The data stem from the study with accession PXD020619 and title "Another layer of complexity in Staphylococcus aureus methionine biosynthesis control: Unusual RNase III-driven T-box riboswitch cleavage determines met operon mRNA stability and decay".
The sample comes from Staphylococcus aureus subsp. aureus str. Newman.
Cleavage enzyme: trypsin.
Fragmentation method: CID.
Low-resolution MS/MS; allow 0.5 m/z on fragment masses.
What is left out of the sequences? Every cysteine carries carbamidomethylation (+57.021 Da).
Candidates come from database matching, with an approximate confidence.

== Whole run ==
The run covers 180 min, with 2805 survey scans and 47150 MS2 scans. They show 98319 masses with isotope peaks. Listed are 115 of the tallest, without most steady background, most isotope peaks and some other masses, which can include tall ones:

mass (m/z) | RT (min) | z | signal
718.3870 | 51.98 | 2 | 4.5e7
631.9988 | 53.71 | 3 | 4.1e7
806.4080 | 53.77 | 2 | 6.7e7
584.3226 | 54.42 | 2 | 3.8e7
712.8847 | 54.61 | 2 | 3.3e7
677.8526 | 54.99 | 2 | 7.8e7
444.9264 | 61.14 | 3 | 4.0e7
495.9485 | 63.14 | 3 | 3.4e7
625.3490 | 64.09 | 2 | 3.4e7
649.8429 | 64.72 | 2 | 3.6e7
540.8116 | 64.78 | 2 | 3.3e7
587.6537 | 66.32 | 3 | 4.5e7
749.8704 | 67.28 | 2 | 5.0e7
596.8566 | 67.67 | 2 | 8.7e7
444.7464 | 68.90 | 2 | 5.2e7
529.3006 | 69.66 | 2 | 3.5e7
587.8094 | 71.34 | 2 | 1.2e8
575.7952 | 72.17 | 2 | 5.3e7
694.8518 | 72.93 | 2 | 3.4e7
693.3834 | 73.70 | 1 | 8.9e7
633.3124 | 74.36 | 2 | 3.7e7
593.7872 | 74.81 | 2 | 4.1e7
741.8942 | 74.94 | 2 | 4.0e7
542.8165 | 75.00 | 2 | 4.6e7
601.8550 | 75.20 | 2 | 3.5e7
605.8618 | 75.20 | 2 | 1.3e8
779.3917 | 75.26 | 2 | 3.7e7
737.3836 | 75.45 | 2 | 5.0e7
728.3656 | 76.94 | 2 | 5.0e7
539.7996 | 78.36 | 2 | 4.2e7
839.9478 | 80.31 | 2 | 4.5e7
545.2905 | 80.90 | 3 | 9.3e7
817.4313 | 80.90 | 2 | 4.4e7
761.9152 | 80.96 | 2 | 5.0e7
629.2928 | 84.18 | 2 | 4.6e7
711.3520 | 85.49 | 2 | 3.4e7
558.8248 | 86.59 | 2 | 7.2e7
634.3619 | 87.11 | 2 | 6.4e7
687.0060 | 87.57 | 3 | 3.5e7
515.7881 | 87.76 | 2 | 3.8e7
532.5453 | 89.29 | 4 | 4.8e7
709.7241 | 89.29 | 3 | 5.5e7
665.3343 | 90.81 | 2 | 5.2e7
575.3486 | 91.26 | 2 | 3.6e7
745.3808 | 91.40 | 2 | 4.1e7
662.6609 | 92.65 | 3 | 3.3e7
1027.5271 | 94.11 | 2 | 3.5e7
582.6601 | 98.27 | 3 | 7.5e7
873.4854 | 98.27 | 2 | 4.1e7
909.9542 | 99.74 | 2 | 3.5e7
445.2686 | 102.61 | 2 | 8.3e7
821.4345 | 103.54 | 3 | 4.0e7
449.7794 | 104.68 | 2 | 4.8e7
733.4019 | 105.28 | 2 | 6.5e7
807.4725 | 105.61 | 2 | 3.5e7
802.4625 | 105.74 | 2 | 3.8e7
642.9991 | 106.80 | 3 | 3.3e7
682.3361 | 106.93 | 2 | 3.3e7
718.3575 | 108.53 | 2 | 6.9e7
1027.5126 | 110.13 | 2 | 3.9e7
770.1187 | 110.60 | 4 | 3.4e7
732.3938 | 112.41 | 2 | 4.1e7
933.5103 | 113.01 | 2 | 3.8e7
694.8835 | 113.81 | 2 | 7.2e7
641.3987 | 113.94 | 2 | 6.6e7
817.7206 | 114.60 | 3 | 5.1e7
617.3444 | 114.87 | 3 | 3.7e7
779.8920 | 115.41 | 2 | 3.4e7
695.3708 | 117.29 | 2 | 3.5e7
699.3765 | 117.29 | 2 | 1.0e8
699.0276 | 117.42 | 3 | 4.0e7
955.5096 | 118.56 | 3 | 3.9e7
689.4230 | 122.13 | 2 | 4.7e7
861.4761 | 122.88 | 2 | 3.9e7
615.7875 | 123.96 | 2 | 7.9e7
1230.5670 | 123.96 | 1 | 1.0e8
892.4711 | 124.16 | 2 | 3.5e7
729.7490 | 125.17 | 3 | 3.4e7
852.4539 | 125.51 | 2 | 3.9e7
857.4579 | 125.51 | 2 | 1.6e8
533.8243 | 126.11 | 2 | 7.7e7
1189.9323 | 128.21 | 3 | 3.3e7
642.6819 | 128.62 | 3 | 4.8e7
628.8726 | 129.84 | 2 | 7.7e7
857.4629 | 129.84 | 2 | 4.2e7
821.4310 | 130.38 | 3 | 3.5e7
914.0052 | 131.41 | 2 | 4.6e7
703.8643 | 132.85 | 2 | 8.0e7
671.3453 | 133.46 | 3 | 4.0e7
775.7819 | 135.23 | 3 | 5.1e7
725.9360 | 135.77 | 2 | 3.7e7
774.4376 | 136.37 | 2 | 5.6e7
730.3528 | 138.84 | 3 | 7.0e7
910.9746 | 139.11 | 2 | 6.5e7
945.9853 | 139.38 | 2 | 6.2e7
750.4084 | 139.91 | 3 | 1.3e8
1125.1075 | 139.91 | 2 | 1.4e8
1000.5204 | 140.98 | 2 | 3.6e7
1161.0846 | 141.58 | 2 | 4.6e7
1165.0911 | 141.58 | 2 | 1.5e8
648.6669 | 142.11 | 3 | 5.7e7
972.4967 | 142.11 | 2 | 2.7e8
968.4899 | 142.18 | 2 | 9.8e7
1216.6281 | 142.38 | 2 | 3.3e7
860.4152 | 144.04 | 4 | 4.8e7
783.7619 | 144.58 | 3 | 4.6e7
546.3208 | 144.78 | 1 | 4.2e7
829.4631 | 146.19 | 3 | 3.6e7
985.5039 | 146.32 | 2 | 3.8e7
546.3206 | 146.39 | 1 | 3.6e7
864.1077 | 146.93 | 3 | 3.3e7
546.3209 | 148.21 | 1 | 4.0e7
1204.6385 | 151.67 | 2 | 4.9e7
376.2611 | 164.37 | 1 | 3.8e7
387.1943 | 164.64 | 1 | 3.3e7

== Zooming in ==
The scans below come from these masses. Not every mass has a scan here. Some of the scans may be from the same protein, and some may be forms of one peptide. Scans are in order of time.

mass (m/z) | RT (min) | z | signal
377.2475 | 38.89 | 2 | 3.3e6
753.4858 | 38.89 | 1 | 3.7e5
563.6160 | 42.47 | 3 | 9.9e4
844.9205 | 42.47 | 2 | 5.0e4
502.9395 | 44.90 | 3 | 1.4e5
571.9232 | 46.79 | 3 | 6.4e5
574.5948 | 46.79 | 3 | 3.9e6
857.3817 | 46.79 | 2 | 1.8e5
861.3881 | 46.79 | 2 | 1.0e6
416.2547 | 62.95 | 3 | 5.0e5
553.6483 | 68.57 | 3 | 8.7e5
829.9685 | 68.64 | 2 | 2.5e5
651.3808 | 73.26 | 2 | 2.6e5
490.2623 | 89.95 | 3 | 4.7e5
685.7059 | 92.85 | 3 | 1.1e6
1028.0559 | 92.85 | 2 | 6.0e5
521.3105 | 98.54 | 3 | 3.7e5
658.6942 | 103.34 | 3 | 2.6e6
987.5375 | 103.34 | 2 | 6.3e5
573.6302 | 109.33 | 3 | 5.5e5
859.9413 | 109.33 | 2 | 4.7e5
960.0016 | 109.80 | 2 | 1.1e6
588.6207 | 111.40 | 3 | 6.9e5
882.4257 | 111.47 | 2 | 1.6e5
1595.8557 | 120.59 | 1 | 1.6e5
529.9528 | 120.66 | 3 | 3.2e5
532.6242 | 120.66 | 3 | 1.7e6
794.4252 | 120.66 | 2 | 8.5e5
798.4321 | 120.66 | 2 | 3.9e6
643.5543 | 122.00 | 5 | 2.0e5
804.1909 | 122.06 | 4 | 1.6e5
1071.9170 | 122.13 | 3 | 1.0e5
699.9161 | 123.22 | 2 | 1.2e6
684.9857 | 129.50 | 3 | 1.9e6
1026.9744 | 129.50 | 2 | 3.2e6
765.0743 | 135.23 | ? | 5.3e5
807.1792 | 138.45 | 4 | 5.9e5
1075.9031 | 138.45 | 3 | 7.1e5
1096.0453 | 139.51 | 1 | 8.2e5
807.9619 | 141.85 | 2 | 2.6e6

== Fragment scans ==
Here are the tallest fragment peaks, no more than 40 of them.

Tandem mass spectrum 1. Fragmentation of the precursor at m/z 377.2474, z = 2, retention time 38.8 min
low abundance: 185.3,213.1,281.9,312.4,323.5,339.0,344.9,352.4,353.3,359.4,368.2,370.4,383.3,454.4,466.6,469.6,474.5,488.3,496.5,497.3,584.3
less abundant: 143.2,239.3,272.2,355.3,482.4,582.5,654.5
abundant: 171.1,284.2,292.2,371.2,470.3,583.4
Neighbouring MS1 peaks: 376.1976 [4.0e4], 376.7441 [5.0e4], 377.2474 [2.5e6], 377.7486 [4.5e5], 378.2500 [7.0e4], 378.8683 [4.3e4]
Assignment: VAIVVSR(+10), confident, 99%
Source protein: 6,7-dimethyl-8-ribityllumazine synthase (ribH, A6QHU9)
Assignments:
143.2	a2
171.1	b2
185.3	y1
272.2	y2
284.2	b3
292.2	y5++
355.3	a4
371.2	y3
383.3	b4
470.3	y4
482.4	b5
583.4	y5
584.3	y5 13C
654.5	y6

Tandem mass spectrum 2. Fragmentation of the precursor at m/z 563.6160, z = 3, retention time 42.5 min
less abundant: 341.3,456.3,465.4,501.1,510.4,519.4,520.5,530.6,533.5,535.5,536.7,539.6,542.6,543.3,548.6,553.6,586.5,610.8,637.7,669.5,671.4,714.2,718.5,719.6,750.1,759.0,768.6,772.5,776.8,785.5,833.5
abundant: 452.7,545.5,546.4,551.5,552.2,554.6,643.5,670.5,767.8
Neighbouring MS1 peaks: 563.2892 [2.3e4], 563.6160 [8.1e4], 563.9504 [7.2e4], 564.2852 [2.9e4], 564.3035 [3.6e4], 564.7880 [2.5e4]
Assignment: EVHVVPGDADNSQSVK(+8), confident, 99%
Source protein: Glycolytic operon regulator (gapR, A0A0H3K7L1)
Assignments:
341.3	y3
452.7	b9++
465.4	b4
510.4	b10++
610.8	b12++
643.5	b6-H2O
670.5	y6
671.4	y6 13C
718.5	b7 or b14++
767.8	b15++
785.5	y7
833.5	b8

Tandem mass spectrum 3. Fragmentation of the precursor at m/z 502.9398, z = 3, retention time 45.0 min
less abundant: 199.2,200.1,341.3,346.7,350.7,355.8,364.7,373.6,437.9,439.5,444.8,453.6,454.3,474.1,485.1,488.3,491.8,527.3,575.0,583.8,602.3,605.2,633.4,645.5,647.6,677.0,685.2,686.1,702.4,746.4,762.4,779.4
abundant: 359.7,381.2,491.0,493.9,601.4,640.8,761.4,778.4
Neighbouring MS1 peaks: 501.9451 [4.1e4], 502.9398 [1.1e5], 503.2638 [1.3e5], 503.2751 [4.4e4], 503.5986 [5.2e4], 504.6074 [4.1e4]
Assignment: K(+8)K(+8)DSTGICFIGEK(+8), confident, 99%
Source protein: tRNA-specific 2-thiouridylase MnmA (mnmA, A6QHG3)
Assignments:
341.3	y3
364.7	b7-H2O++
381.2	y6++
437.9	y7++
444.8	b8-H2O++
453.6	b8++
454.3	y4
527.3	b9++
575.0	b10-H2O++
583.8	b10++
601.4	y5
602.3	y5 13C
633.4	b6
677.0	b12++ or y12-H2O++
686.1	y12++
746.4	b7
761.4	y6
762.4	y6 13C

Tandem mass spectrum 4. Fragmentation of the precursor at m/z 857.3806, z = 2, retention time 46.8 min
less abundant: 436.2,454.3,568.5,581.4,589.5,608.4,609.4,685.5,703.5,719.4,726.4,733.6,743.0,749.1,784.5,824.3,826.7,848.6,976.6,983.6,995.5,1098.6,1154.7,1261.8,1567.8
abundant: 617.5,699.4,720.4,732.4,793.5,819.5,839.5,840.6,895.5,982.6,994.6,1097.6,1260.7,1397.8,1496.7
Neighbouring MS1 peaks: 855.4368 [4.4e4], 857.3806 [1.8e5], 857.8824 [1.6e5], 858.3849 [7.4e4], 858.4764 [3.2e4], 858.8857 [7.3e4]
Assignment: GATSHYDYVCNEVAK, confident, 99%
Source protein: 6,7-dimethyl-8-ribityllumazine synthase (ribH, A6QHU9)
Assignments:
436.2	b5-H2O
454.3	b5
617.5	b6
699.4	y11++ or b12++
703.5	y6-NH3
720.4	y6
732.4	b7
743.0	y12++
749.1	b13++
784.5	b14++ or y13-H2O++
793.5	y13++
819.5	y7
848.6	prec-H2O++
895.5	b8
976.6	b9-H2O
982.6	y8
983.6	y8 13C
994.6	b9
995.5	b9 13C
1097.6	y9
1098.6	y9 13C
1154.7	b10
1260.7	y10
1261.8	y10 13C
1397.8	y11
1496.7	b13
1567.8	b14

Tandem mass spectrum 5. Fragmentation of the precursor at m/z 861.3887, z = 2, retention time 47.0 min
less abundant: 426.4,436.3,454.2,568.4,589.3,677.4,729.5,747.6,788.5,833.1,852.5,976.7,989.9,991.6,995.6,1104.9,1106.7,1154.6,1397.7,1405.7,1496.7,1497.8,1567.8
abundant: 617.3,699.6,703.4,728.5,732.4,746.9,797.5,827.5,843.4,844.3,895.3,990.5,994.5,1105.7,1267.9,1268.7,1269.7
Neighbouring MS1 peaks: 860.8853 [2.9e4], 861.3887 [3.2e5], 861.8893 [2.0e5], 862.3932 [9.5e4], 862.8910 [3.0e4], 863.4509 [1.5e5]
Relative to scan 4, the neutral mass is about 8.02 Da heavier. Shared peaks include scan 4's b5, b6, b7, b8, b9, b10, b13 and b14. Shifted by that mass: that scan's y6 to 728.5, y7 to 827.5, y8 to 990.5, y9 to 1105.7, y10 to 1268.7.
Assignment: GATSHYDYVCNEVAK(+8), confident, 99%
Source protein: 6,7-dimethyl-8-ribityllumazine synthase (ribH, A6QHU9)
Assignments:
426.4	a5
436.3	b5-H2O
454.2	b5
568.4	y5
589.3	a6
617.3	b6
699.6	b12++
703.4	y11++
728.5	y6
729.5	y6 13C
732.4	b7
746.9	y12++
788.5	y13-H2O++
797.5	y13++
827.5	y7
833.1	y14++
852.5	prec-H2O++
895.3	b8
990.5	y8
991.6	y8 13C
994.5	b9
995.6	b9 13C
1105.7	y9
1106.7	y9 13C
1154.6	b10
1268.7	y10
1269.7	y10 13C
1397.7	b12
1405.7	y11
1496.7	b13
1497.8	b13 13C
1567.8	b14

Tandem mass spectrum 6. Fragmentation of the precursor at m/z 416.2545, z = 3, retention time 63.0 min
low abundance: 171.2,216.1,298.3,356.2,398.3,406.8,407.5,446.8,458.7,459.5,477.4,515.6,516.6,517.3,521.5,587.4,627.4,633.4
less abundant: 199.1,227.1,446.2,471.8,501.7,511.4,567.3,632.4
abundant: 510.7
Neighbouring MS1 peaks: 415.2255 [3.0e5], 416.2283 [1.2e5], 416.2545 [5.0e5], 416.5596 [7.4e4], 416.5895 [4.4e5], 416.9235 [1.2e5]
Assignment: LLEGAK(+8)DTLIR(+10), confident, 99%
Source protein: 6,7-dimethyl-8-ribityllumazine synthase (ribH, A6QHU9)
Assignments:
199.1	a2
227.1	b2
446.2	y8++
501.7	y9-H2O++
510.7	y9++
567.3	y10++

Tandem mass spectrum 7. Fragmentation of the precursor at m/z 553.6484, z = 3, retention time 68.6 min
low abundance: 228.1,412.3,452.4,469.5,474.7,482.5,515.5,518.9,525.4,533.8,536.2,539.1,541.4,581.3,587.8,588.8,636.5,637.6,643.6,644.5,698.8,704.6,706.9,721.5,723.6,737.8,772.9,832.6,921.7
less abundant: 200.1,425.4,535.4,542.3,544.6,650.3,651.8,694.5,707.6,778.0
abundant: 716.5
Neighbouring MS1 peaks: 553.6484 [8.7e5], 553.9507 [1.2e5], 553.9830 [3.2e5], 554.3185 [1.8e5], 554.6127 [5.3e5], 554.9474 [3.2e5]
Assignment: NIEQQGLLTEELK(+8)K(+8), likely, 80%
Source protein: S1 RNA binding domain protein (NWMN_1969, A0A0H3KHW5), if the peptide is right
Assignments:
200.1	a2
228.1	b2
651.8	y11++
707.6	y12-H2O++
716.5	y12++
772.9	y13++

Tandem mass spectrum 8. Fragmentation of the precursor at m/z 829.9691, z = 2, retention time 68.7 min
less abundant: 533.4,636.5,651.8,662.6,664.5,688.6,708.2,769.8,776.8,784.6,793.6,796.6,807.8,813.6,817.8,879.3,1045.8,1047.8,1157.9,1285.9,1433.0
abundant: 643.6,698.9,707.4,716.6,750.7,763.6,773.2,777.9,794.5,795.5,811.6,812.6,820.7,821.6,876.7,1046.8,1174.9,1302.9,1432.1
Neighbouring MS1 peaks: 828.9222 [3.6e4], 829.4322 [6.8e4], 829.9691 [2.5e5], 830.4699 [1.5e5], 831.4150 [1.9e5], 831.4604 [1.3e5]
Assignment: NIEQQGLLTEELK(+8)K(+8), confident, 99%
Source protein: S1 RNA binding domain protein (NWMN_1969, A0A0H3KHW5)
Assignments:
533.4	y4
662.6	y5
716.6	y12++
763.6	y6
773.2	y13++
876.7	y7
1046.8	y9
1047.8	y9 13C
1157.9	y10-NH3
1174.9	y10
1285.9	y11-NH3
1302.9	y11
1432.1	y12
1433.0	y12 13C

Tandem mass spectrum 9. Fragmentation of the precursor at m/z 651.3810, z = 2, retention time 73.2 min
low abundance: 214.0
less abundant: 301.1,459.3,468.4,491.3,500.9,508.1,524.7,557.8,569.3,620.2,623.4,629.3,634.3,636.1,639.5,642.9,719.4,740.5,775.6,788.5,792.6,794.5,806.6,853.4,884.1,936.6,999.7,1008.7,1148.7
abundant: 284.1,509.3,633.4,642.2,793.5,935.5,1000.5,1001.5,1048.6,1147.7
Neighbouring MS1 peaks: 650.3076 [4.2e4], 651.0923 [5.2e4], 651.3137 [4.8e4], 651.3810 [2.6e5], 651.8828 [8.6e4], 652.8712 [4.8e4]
Assignment: R(+10)VQDPLSELVK(+8), confident, 99%
Source protein: S1 RNA binding domain protein (NWMN_1969, A0A0H3KHW5)
Assignments:
459.3	b8-H2O++
468.4	b8++
491.3	b4-H2O
509.3	b4
642.2	prec-H2O++
719.4	b6
775.6	y7-H2O
788.5	b7-H2O
793.5	y7
794.5	y7 13C
806.6	b7
935.5	b8
936.6	b8 13C
1048.6	b9
1147.7	b10
1148.7	b10 13C

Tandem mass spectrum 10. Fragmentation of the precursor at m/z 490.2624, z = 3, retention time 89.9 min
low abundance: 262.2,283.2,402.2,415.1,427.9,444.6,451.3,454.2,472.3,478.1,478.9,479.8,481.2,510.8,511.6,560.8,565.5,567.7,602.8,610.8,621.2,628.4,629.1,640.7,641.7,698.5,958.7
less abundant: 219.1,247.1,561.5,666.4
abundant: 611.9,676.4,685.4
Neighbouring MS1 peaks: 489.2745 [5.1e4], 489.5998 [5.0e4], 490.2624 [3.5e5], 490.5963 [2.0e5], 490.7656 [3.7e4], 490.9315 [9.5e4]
Assignment: VFTYFLDEYK(+8)K(+8), confident, 99%
Source protein: tRNA-specific 2-thiouridylase MnmA (mnmA, A6QHG3)
Assignments:
219.1	a2
247.1	b2
561.5	y8++
602.8	y9-H2O++
611.9	y9++
676.4	y10-H2O++
685.4	y10++

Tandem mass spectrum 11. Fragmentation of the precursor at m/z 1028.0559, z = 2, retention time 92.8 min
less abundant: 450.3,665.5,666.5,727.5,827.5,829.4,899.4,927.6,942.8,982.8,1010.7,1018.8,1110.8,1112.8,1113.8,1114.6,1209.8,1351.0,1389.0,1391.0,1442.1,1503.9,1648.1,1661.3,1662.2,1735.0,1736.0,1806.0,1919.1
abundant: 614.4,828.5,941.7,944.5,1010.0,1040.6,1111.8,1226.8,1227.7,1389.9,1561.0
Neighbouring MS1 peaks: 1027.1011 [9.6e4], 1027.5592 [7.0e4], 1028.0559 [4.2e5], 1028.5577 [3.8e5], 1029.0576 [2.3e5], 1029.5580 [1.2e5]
Assignment: K(+8)LASSGNYDAVITLGCVIR(+10), confident, 99%
Source protein: 6,7-dimethyl-8-ribityllumazine synthase (ribH, A6QHU9)
Assignments:
614.4	y5
666.5	b7
727.5	y6
828.5	y7
927.6	b9-NH3
941.7	y8
942.8	y8 13C
944.5	b9
1040.6	y9
1111.8	y10
1112.8	y10 13C
1114.6	b11
1226.8	y11
1227.7	b12
1389.9	y12
1391.0	y12 13C
1503.9	y13
1561.0	y14
1648.1	y15
1735.0	y16
1736.0	y16 13C
1806.0	y17
1919.1	y18

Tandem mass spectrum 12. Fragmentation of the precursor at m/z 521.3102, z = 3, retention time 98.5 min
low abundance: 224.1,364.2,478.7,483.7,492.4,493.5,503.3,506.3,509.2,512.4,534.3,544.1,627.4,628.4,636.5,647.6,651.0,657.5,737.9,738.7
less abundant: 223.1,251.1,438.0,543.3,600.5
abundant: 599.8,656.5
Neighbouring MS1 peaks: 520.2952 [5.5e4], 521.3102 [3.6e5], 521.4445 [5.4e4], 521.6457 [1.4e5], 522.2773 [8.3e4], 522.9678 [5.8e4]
Assignment: SYILEAIK(+8)DSLK(+8)R(+10), confident, 99%
Source protein: S1 RNA binding domain protein (NWMN_1969, A0A0H3KHW5)
Assignments:
223.1	a2
251.1	b2
364.2	b3
438.0	y11+++
478.7	y8++
492.4	y12+++
534.3	y9-H2O++
543.3	y9++
599.8	y10++
647.6	y11-H2O++
656.5	y11++
737.9	y12++

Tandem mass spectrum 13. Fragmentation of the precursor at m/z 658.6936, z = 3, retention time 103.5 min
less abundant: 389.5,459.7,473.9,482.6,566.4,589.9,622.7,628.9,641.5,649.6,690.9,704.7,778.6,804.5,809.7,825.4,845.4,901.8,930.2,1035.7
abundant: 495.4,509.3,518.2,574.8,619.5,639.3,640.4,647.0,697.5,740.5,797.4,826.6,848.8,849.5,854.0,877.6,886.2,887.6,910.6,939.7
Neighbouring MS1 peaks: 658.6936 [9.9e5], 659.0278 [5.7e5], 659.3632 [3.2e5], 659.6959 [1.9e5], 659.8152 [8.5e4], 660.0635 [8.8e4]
Assignment: AGNK(+8)GAEAAVSAIEMANLLK(+8), confident, 99%
Source protein: 6,7-dimethyl-8-ribityllumazine synthase (ribH, A6QHU9)
Assignments:
473.9	b11-H2O++
495.4	y4
518.2	b12++
574.8	b13++
639.3	b14++
697.5	y6
740.5	b16++
778.6	b9
797.4	b17++
826.6	y7
854.0	b18++
877.6	b10
901.8	b19-H2O++
910.6	b19++
939.7	y8
1035.7	b12

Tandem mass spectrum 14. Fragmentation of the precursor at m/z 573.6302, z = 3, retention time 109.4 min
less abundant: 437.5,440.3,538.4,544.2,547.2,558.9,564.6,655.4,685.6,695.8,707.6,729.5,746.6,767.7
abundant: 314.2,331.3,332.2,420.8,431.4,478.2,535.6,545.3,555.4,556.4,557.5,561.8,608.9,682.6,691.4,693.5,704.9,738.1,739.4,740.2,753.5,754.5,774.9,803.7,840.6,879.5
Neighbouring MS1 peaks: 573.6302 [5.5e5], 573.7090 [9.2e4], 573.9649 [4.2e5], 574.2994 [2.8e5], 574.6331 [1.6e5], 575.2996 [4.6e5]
Assignment: HGLGIGGDGDPWFVVGK(+8), confident, 99%
Source protein: tRNA-specific 2-thiouridylase MnmA (mnmA, A6QHG3)
Assignments:
420.8	y7++
440.3	b10++
478.2	y8++ or b5
557.5	y5
564.6	y10++
655.4	b13++
704.9	b14++
707.6	b8
840.6	y7
879.5	b10

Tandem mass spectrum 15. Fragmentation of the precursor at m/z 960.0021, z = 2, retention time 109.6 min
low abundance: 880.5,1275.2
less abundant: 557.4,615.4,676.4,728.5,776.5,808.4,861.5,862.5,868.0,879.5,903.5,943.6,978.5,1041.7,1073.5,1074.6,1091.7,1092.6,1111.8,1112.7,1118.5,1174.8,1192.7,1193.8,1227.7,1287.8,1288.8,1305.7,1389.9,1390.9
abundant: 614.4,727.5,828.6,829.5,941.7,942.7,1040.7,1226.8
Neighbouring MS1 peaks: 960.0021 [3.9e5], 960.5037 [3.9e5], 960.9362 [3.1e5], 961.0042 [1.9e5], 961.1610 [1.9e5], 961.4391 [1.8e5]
Against scan 11, this peptide measures about 136.11 Da lighter. The peaks in common include scan 11's y5, y6, y7, y8, y9, y10, y11 and y12. Moved by the same mass: scan 11's b9 to 808.4 (b8 here), b11 to 978.5 (b10 here), b12 to 1091.7 (b11 here).
Assignment: LASSGNYDAVITLGCVIR(+10), confident, 99%
Source protein: 6,7-dimethyl-8-ribityllumazine synthase (ribH, A6QHU9)
Assignments:
557.4	y4
614.4	y5
615.4	y5 13C
676.4	b7-NH3
727.5	y6
728.5	y6 13C
808.4	b8
828.6	y7
829.5	y7 13C
861.5	b9-H2O
862.5	b9-NH3
868.0	y16++
879.5	b9
880.5	b9 13C
903.5	y17++
941.7	y8
942.7	y8 13C
978.5	b10
1040.7	y9
1041.7	y9 13C
1073.5	b11-H2O
1074.6	b11-NH3
1091.7	b11
1092.6	b11 13C
1111.8	y10
1112.7	y10 13C
1174.8	b12-H2O
1192.7	b12
1193.8	b12 13C
1226.8	y11
1227.7	y11 13C
1287.8	b13-H2O
1288.8	b13-NH3
1305.7	b13
1389.9	y12
1390.9	y12 13C

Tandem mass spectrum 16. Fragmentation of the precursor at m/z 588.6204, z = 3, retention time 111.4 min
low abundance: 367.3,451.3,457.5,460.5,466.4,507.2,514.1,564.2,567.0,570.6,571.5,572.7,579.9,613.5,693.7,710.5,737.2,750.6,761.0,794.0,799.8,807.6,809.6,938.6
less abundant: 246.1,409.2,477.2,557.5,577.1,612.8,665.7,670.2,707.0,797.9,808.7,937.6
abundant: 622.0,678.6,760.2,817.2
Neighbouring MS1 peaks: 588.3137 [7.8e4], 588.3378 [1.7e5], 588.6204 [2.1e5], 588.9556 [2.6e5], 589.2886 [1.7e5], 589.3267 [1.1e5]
Assignment: MNYLESLYWIHER(+10), confident, 99%
Source protein: Dihydrofolate synthase/folylpolyglutamate synthase (folC, A0A0H3KD82)
Assignments:
246.1	b2
409.2	b3
451.3	y3
457.5	y6++
514.1	y7++
557.5	y8++
564.2	y4
622.0	y9++
678.6	y10++
750.6	y5
760.2	y11++
817.2	y12++

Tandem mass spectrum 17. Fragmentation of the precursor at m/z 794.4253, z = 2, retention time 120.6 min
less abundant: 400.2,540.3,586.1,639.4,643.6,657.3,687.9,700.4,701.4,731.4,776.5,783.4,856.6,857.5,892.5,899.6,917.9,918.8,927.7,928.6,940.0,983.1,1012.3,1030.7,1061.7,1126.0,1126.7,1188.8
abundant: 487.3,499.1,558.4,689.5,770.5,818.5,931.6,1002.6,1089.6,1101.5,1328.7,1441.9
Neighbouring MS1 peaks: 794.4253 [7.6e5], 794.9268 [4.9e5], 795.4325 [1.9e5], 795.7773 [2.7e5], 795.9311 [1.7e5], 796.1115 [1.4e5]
Assignment: GAEAAVSAIEMANLLK, confident, 99%
Source protein: 6,7-dimethyl-8-ribityllumazine synthase (ribH, A6QHU9)
Assignments:
400.2	b5
487.3	y4
499.1	b6
540.3	y5-H2O
558.4	y5
657.3	b8
689.5	y6
770.5	b9
818.5	y7
899.6	b10
931.6	y8
1002.6	y9
1089.6	y10
1101.5	b12
1188.8	y11
1328.7	b14
1441.9	b15

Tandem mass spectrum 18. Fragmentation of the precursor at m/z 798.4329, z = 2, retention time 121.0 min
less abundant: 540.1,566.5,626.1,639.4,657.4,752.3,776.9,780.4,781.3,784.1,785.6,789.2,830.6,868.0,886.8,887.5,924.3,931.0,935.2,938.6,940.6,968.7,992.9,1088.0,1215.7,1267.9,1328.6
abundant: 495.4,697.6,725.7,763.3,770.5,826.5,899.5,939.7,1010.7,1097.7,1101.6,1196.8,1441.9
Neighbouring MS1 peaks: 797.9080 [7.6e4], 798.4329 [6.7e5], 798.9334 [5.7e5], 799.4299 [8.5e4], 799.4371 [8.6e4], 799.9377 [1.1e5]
Compared with scan 17, this peptide measures about 8.02 Da heavier. Shared peaks include that scan's b8, b9, b10, b12 and b15. Moved by the same mass: that scan's y4 to 495.4, y5 to 566.5, y6 to 697.6, y7 to 826.5, y8 to 939.7.
Assignment: GAEAAVSAIEMANLLK(+8), confident, 99%
Source protein: 6,7-dimethyl-8-ribityllumazine synthase (ribH, A6QHU9)
Assignments:
495.4	y4
566.5	y5
639.4	b8-H2O
657.4	b8
697.6	y6
770.5	b9
826.5	y7
899.5	b10
939.7	y8
940.6	y8 13C
1010.7	y9
1097.7	y10
1101.6	b12
1196.8	y11
1215.7	b13
1267.9	y12
1441.9	b15

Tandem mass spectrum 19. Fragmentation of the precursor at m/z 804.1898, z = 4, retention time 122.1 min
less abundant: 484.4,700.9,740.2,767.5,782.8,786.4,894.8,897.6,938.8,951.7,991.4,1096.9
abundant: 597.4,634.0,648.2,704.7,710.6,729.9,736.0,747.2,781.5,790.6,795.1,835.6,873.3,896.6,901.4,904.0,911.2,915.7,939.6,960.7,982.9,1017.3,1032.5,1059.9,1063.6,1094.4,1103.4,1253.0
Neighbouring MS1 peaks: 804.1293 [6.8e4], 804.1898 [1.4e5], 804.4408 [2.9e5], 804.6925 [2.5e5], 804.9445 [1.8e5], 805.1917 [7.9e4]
Assignment: IEQVHDK(+8)PLIILDGAHNSESIDALIDTIK(+8), confident, 99%
Source protein: Dihydrofolate synthase/folylpolyglutamate synthase (folC, A0A0H3KD82)
Assignments:
484.4	y4
597.4	y5
648.2	b11++
704.7	b12++
710.6	y6
736.0	b20+++
781.5	y7
782.8	y14++
786.4	y22+++
790.6	b14++
835.6	b23+++
873.3	b24+++
894.8	b16++
896.6	y8
897.6	y8 13C
904.0	y17++
911.2	b25+++
915.7	y25+++
951.7	b17++ or y18-H2O++
960.7	y18++
991.4	y27+++
1017.3	y19++
1059.9	b19++
1094.4	b20-H2O++
1096.9	y10
1103.4	b20++
1253.0	b23++

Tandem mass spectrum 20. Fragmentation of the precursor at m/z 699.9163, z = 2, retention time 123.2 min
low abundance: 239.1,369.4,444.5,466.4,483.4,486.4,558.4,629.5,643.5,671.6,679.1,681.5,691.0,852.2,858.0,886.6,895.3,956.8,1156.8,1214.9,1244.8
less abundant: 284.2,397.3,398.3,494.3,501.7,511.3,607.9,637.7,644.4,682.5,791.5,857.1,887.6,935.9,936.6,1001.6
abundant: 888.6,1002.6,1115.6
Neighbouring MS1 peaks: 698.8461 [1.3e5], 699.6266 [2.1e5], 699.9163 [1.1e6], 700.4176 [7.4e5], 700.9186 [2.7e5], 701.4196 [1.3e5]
Assignment: LAVINPFGTFIAK(+8), confident, 99%
Source protein: S1 RNA binding domain protein (NWMN_1969, A0A0H3KHW5)
Assignments:
284.2	b3
369.4	a4
397.3	b4
483.4	a5
486.4	y4
494.3	b5-NH3
501.7	y9++
511.3	b5
558.4	y10++
607.9	y11++
643.5	y12++
644.4	y6
691.0	prec-H2O++
791.5	y7
888.6	y8
1002.6	y9
1115.6	y10
1156.8	b11-NH3
1244.8	b12

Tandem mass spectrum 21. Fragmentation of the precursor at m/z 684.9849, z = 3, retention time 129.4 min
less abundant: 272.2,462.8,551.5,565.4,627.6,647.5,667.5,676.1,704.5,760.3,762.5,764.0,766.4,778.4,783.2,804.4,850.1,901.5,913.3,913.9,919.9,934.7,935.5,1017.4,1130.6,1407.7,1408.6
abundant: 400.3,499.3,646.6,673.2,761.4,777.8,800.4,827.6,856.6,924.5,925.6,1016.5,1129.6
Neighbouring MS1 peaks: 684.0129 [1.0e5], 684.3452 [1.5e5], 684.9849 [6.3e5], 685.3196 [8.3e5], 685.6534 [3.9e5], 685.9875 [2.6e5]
Assignment: NANEEELTDIYDFVQSR(+10), confident, 99%
Source protein: UPF0435 protein SAV1880 (SAV1880, Q99T01)
Assignments:
272.2	y2
400.3	y3
462.8	y7++
499.3	y4
565.4	b10++
627.6	y10++
646.6	y5
647.5	y5 13C
704.5	b12++
761.4	y6
762.5	y6 13C
777.8	b13++
800.4	b7
827.6	b14++
901.5	b8
924.5	y7
925.6	y7 13C
934.7	y15++
1016.5	b9
1017.4	b9 13C
1129.6	b10
1130.6	b10 13C
1407.7	b12
1408.6	b12 13C

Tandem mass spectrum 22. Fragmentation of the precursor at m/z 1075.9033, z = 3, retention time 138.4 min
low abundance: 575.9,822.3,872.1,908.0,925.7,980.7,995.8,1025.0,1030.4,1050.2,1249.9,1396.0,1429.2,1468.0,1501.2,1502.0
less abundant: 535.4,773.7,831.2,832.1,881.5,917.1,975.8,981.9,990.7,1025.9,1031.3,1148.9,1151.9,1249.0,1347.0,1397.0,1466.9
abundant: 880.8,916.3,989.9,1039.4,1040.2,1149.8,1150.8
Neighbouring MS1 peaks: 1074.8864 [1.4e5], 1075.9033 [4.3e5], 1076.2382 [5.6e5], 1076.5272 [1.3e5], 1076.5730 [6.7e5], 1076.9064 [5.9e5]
Assignment: DTLIR(+10)HDVNEDNIDVAFVPGAFEIPLVAK(+8), probable, 90%
Source protein: 6,7-dimethyl-8-ribityllumazine synthase (ribH, A6QHU9)
Assignments:
535.4	y5
831.2	b14++
880.8	b15++
916.3	b16++
980.7	b17-H2O++
989.9	b17++
995.8	y9
1039.4	b18++
1149.8	y11
1150.8	y11 13C
1249.0	y12
1249.9	y12 13C
1396.0	y13
1466.9	y14
1468.0	y14 13C

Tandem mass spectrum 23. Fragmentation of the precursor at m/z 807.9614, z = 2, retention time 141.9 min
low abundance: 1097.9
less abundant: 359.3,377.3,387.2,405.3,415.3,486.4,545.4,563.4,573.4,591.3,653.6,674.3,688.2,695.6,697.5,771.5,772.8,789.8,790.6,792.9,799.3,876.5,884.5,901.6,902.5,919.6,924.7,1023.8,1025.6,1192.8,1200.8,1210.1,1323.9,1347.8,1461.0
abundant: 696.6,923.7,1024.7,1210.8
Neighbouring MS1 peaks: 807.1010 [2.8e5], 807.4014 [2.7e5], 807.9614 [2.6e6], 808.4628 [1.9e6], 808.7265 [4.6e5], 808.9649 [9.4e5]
Assignment: FGSLWTNIPLAFLK(+8), confident, 99%
Source protein: Uncharacterized protein (NWMN_2584, A0A0H3KAS3)
Assignments:
377.3	a4
387.2	b4-H2O
405.3	b4
415.3	y3
486.4	y4
563.4	a5
573.4	b5-H2O
591.3	b5
653.6	y11-H2O++
674.3	b6-H2O
696.6	y6
697.5	y6 13C
901.6	b8-H2O
902.5	b8-NH3
919.6	b8
923.7	y8
924.7	y8 13C
1024.7	y9
1025.6	y9 13C
1192.8	y10-H2O
1200.8	b11
1210.8	y10
1323.9	y11
1347.8	b12
1461.0	b13

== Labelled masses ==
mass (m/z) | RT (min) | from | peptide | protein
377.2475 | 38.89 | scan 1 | VAIVVSR(+10) | ribH
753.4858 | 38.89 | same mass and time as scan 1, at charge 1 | VAIVVSR(+10) | ribH
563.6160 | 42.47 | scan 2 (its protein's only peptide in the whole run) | EVHVVPGDADNSQSVK(+8) | gapR (rests on one peptide)
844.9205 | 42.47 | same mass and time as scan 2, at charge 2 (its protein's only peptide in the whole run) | EVHVVPGDADNSQSVK(+8) | gapR (rests on one peptide)
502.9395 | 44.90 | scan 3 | K(+8)K(+8)DSTGICFIGEK(+8) | mnmA
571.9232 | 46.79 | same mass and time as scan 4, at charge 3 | GATSHYDYVCNEVAK | ribH
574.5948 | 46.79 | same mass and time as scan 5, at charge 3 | GATSHYDYVCNEVAK(+8) | ribH
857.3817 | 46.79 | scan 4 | GATSHYDYVCNEVAK | ribH
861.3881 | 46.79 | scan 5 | GATSHYDYVCNEVAK(+8) | ribH
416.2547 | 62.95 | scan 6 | LLEGAK(+8)DTLIR(+10) | ribH
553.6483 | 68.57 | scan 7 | NIEQQGLLTEELK(+8)K(+8) (uncertain) | S1 RNA binding domain protein (A0A0H3KHW5), if the peptide is right
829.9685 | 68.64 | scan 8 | NIEQQGLLTEELK(+8)K(+8) | S1 RNA binding domain protein (A0A0H3KHW5)
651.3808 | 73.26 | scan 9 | R(+10)VQDPLSELVK(+8) | S1 RNA binding domain protein (A0A0H3KHW5)
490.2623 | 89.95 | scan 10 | VFTYFLDEYK(+8)K(+8) | mnmA
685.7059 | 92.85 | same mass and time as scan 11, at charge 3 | K(+8)LASSGNYDAVITLGCVIR(+10) | ribH
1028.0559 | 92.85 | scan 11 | K(+8)LASSGNYDAVITLGCVIR(+10) | ribH
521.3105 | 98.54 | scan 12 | SYILEAIK(+8)DSLK(+8)R(+10) | S1 RNA binding domain protein (A0A0H3KHW5)
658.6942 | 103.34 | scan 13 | AGNK(+8)GAEAAVSAIEMANLLK(+8) | ribH
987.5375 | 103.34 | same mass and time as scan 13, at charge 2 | AGNK(+8)GAEAAVSAIEMANLLK(+8) | ribH
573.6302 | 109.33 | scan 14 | HGLGIGGDGDPWFVVGK(+8) | mnmA
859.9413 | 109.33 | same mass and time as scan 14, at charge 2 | HGLGIGGDGDPWFVVGK(+8) | mnmA
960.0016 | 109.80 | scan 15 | LASSGNYDAVITLGCVIR(+10) | ribH
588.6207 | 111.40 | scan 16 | MNYLESLYWIHER(+10) | folC
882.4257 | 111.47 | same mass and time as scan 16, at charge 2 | MNYLESLYWIHER(+10) | folC
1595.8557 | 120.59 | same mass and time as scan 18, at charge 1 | GAEAAVSAIEMANLLK(+8) | ribH
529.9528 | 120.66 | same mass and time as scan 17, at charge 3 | GAEAAVSAIEMANLLK | ribH
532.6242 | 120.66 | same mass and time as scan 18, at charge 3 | GAEAAVSAIEMANLLK(+8) | ribH
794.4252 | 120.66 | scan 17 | GAEAAVSAIEMANLLK | ribH
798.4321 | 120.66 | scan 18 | GAEAAVSAIEMANLLK(+8) | ribH
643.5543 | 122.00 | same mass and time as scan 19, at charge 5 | IEQVHDK(+8)PLIILDGAHNSESIDALIDTIK(+8) | folC
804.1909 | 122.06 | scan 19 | IEQVHDK(+8)PLIILDGAHNSESIDALIDTIK(+8) | folC
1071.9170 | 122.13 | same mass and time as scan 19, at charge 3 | IEQVHDK(+8)PLIILDGAHNSESIDALIDTIK(+8) | folC
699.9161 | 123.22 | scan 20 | LAVINPFGTFIAK(+8) | S1 RNA binding domain protein (A0A0H3KHW5)
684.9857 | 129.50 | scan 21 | NANEEELTDIYDFVQSR(+10) | SAV1880
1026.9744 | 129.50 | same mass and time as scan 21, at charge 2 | NANEEELTDIYDFVQSR(+10) | SAV1880
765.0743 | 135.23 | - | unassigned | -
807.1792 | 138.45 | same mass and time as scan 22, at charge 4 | DTLIR(+10)HDVNEDNIDVAFVPGAFEIPLVAK(+8) | ribH
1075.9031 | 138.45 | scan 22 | DTLIR(+10)HDVNEDNIDVAFVPGAFEIPLVAK(+8) | ribH
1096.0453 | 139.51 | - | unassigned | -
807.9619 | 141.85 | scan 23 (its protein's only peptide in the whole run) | FGSLWTNIPLAFLK(+8) | Uncharacterized protein (A0A0H3KAS3) (rests on one peptide)

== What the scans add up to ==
- Scans 1, 4, 5, 6, 11, 13, 15, 17, 18 and 22: 8 peptides of 6,7-dimethyl-8-ribityllumazine synthase (ribH, A6QHU9). These scans cover residues 14-20, 29-97 and 131-150 of its 154 residues.
- Scans 3, 10 and 14: 3 peptides of tRNA-specific 2-thiouridylase MnmA (mnmA, A6QHG3). These scans cover residues 82-92, 192-204 and 244-260 of its 372 residues.
- Scans 8, 9, 12 and 20: 4 peptides of S1 RNA binding domain protein (NWMN_1969, A0A0H3KHW5). These scans cover residues 75-88, 261-273, 330-342 and 438-448 of its 716 residues. Scan 7 may belong here too.
- Scans 16 and 19: 2 peptides of Dihydrofolate synthase/folylpolyglutamate synthase (folC, A0A0H3KD82). These scans cover residues 1-13 and 297-325 of its 423 residues.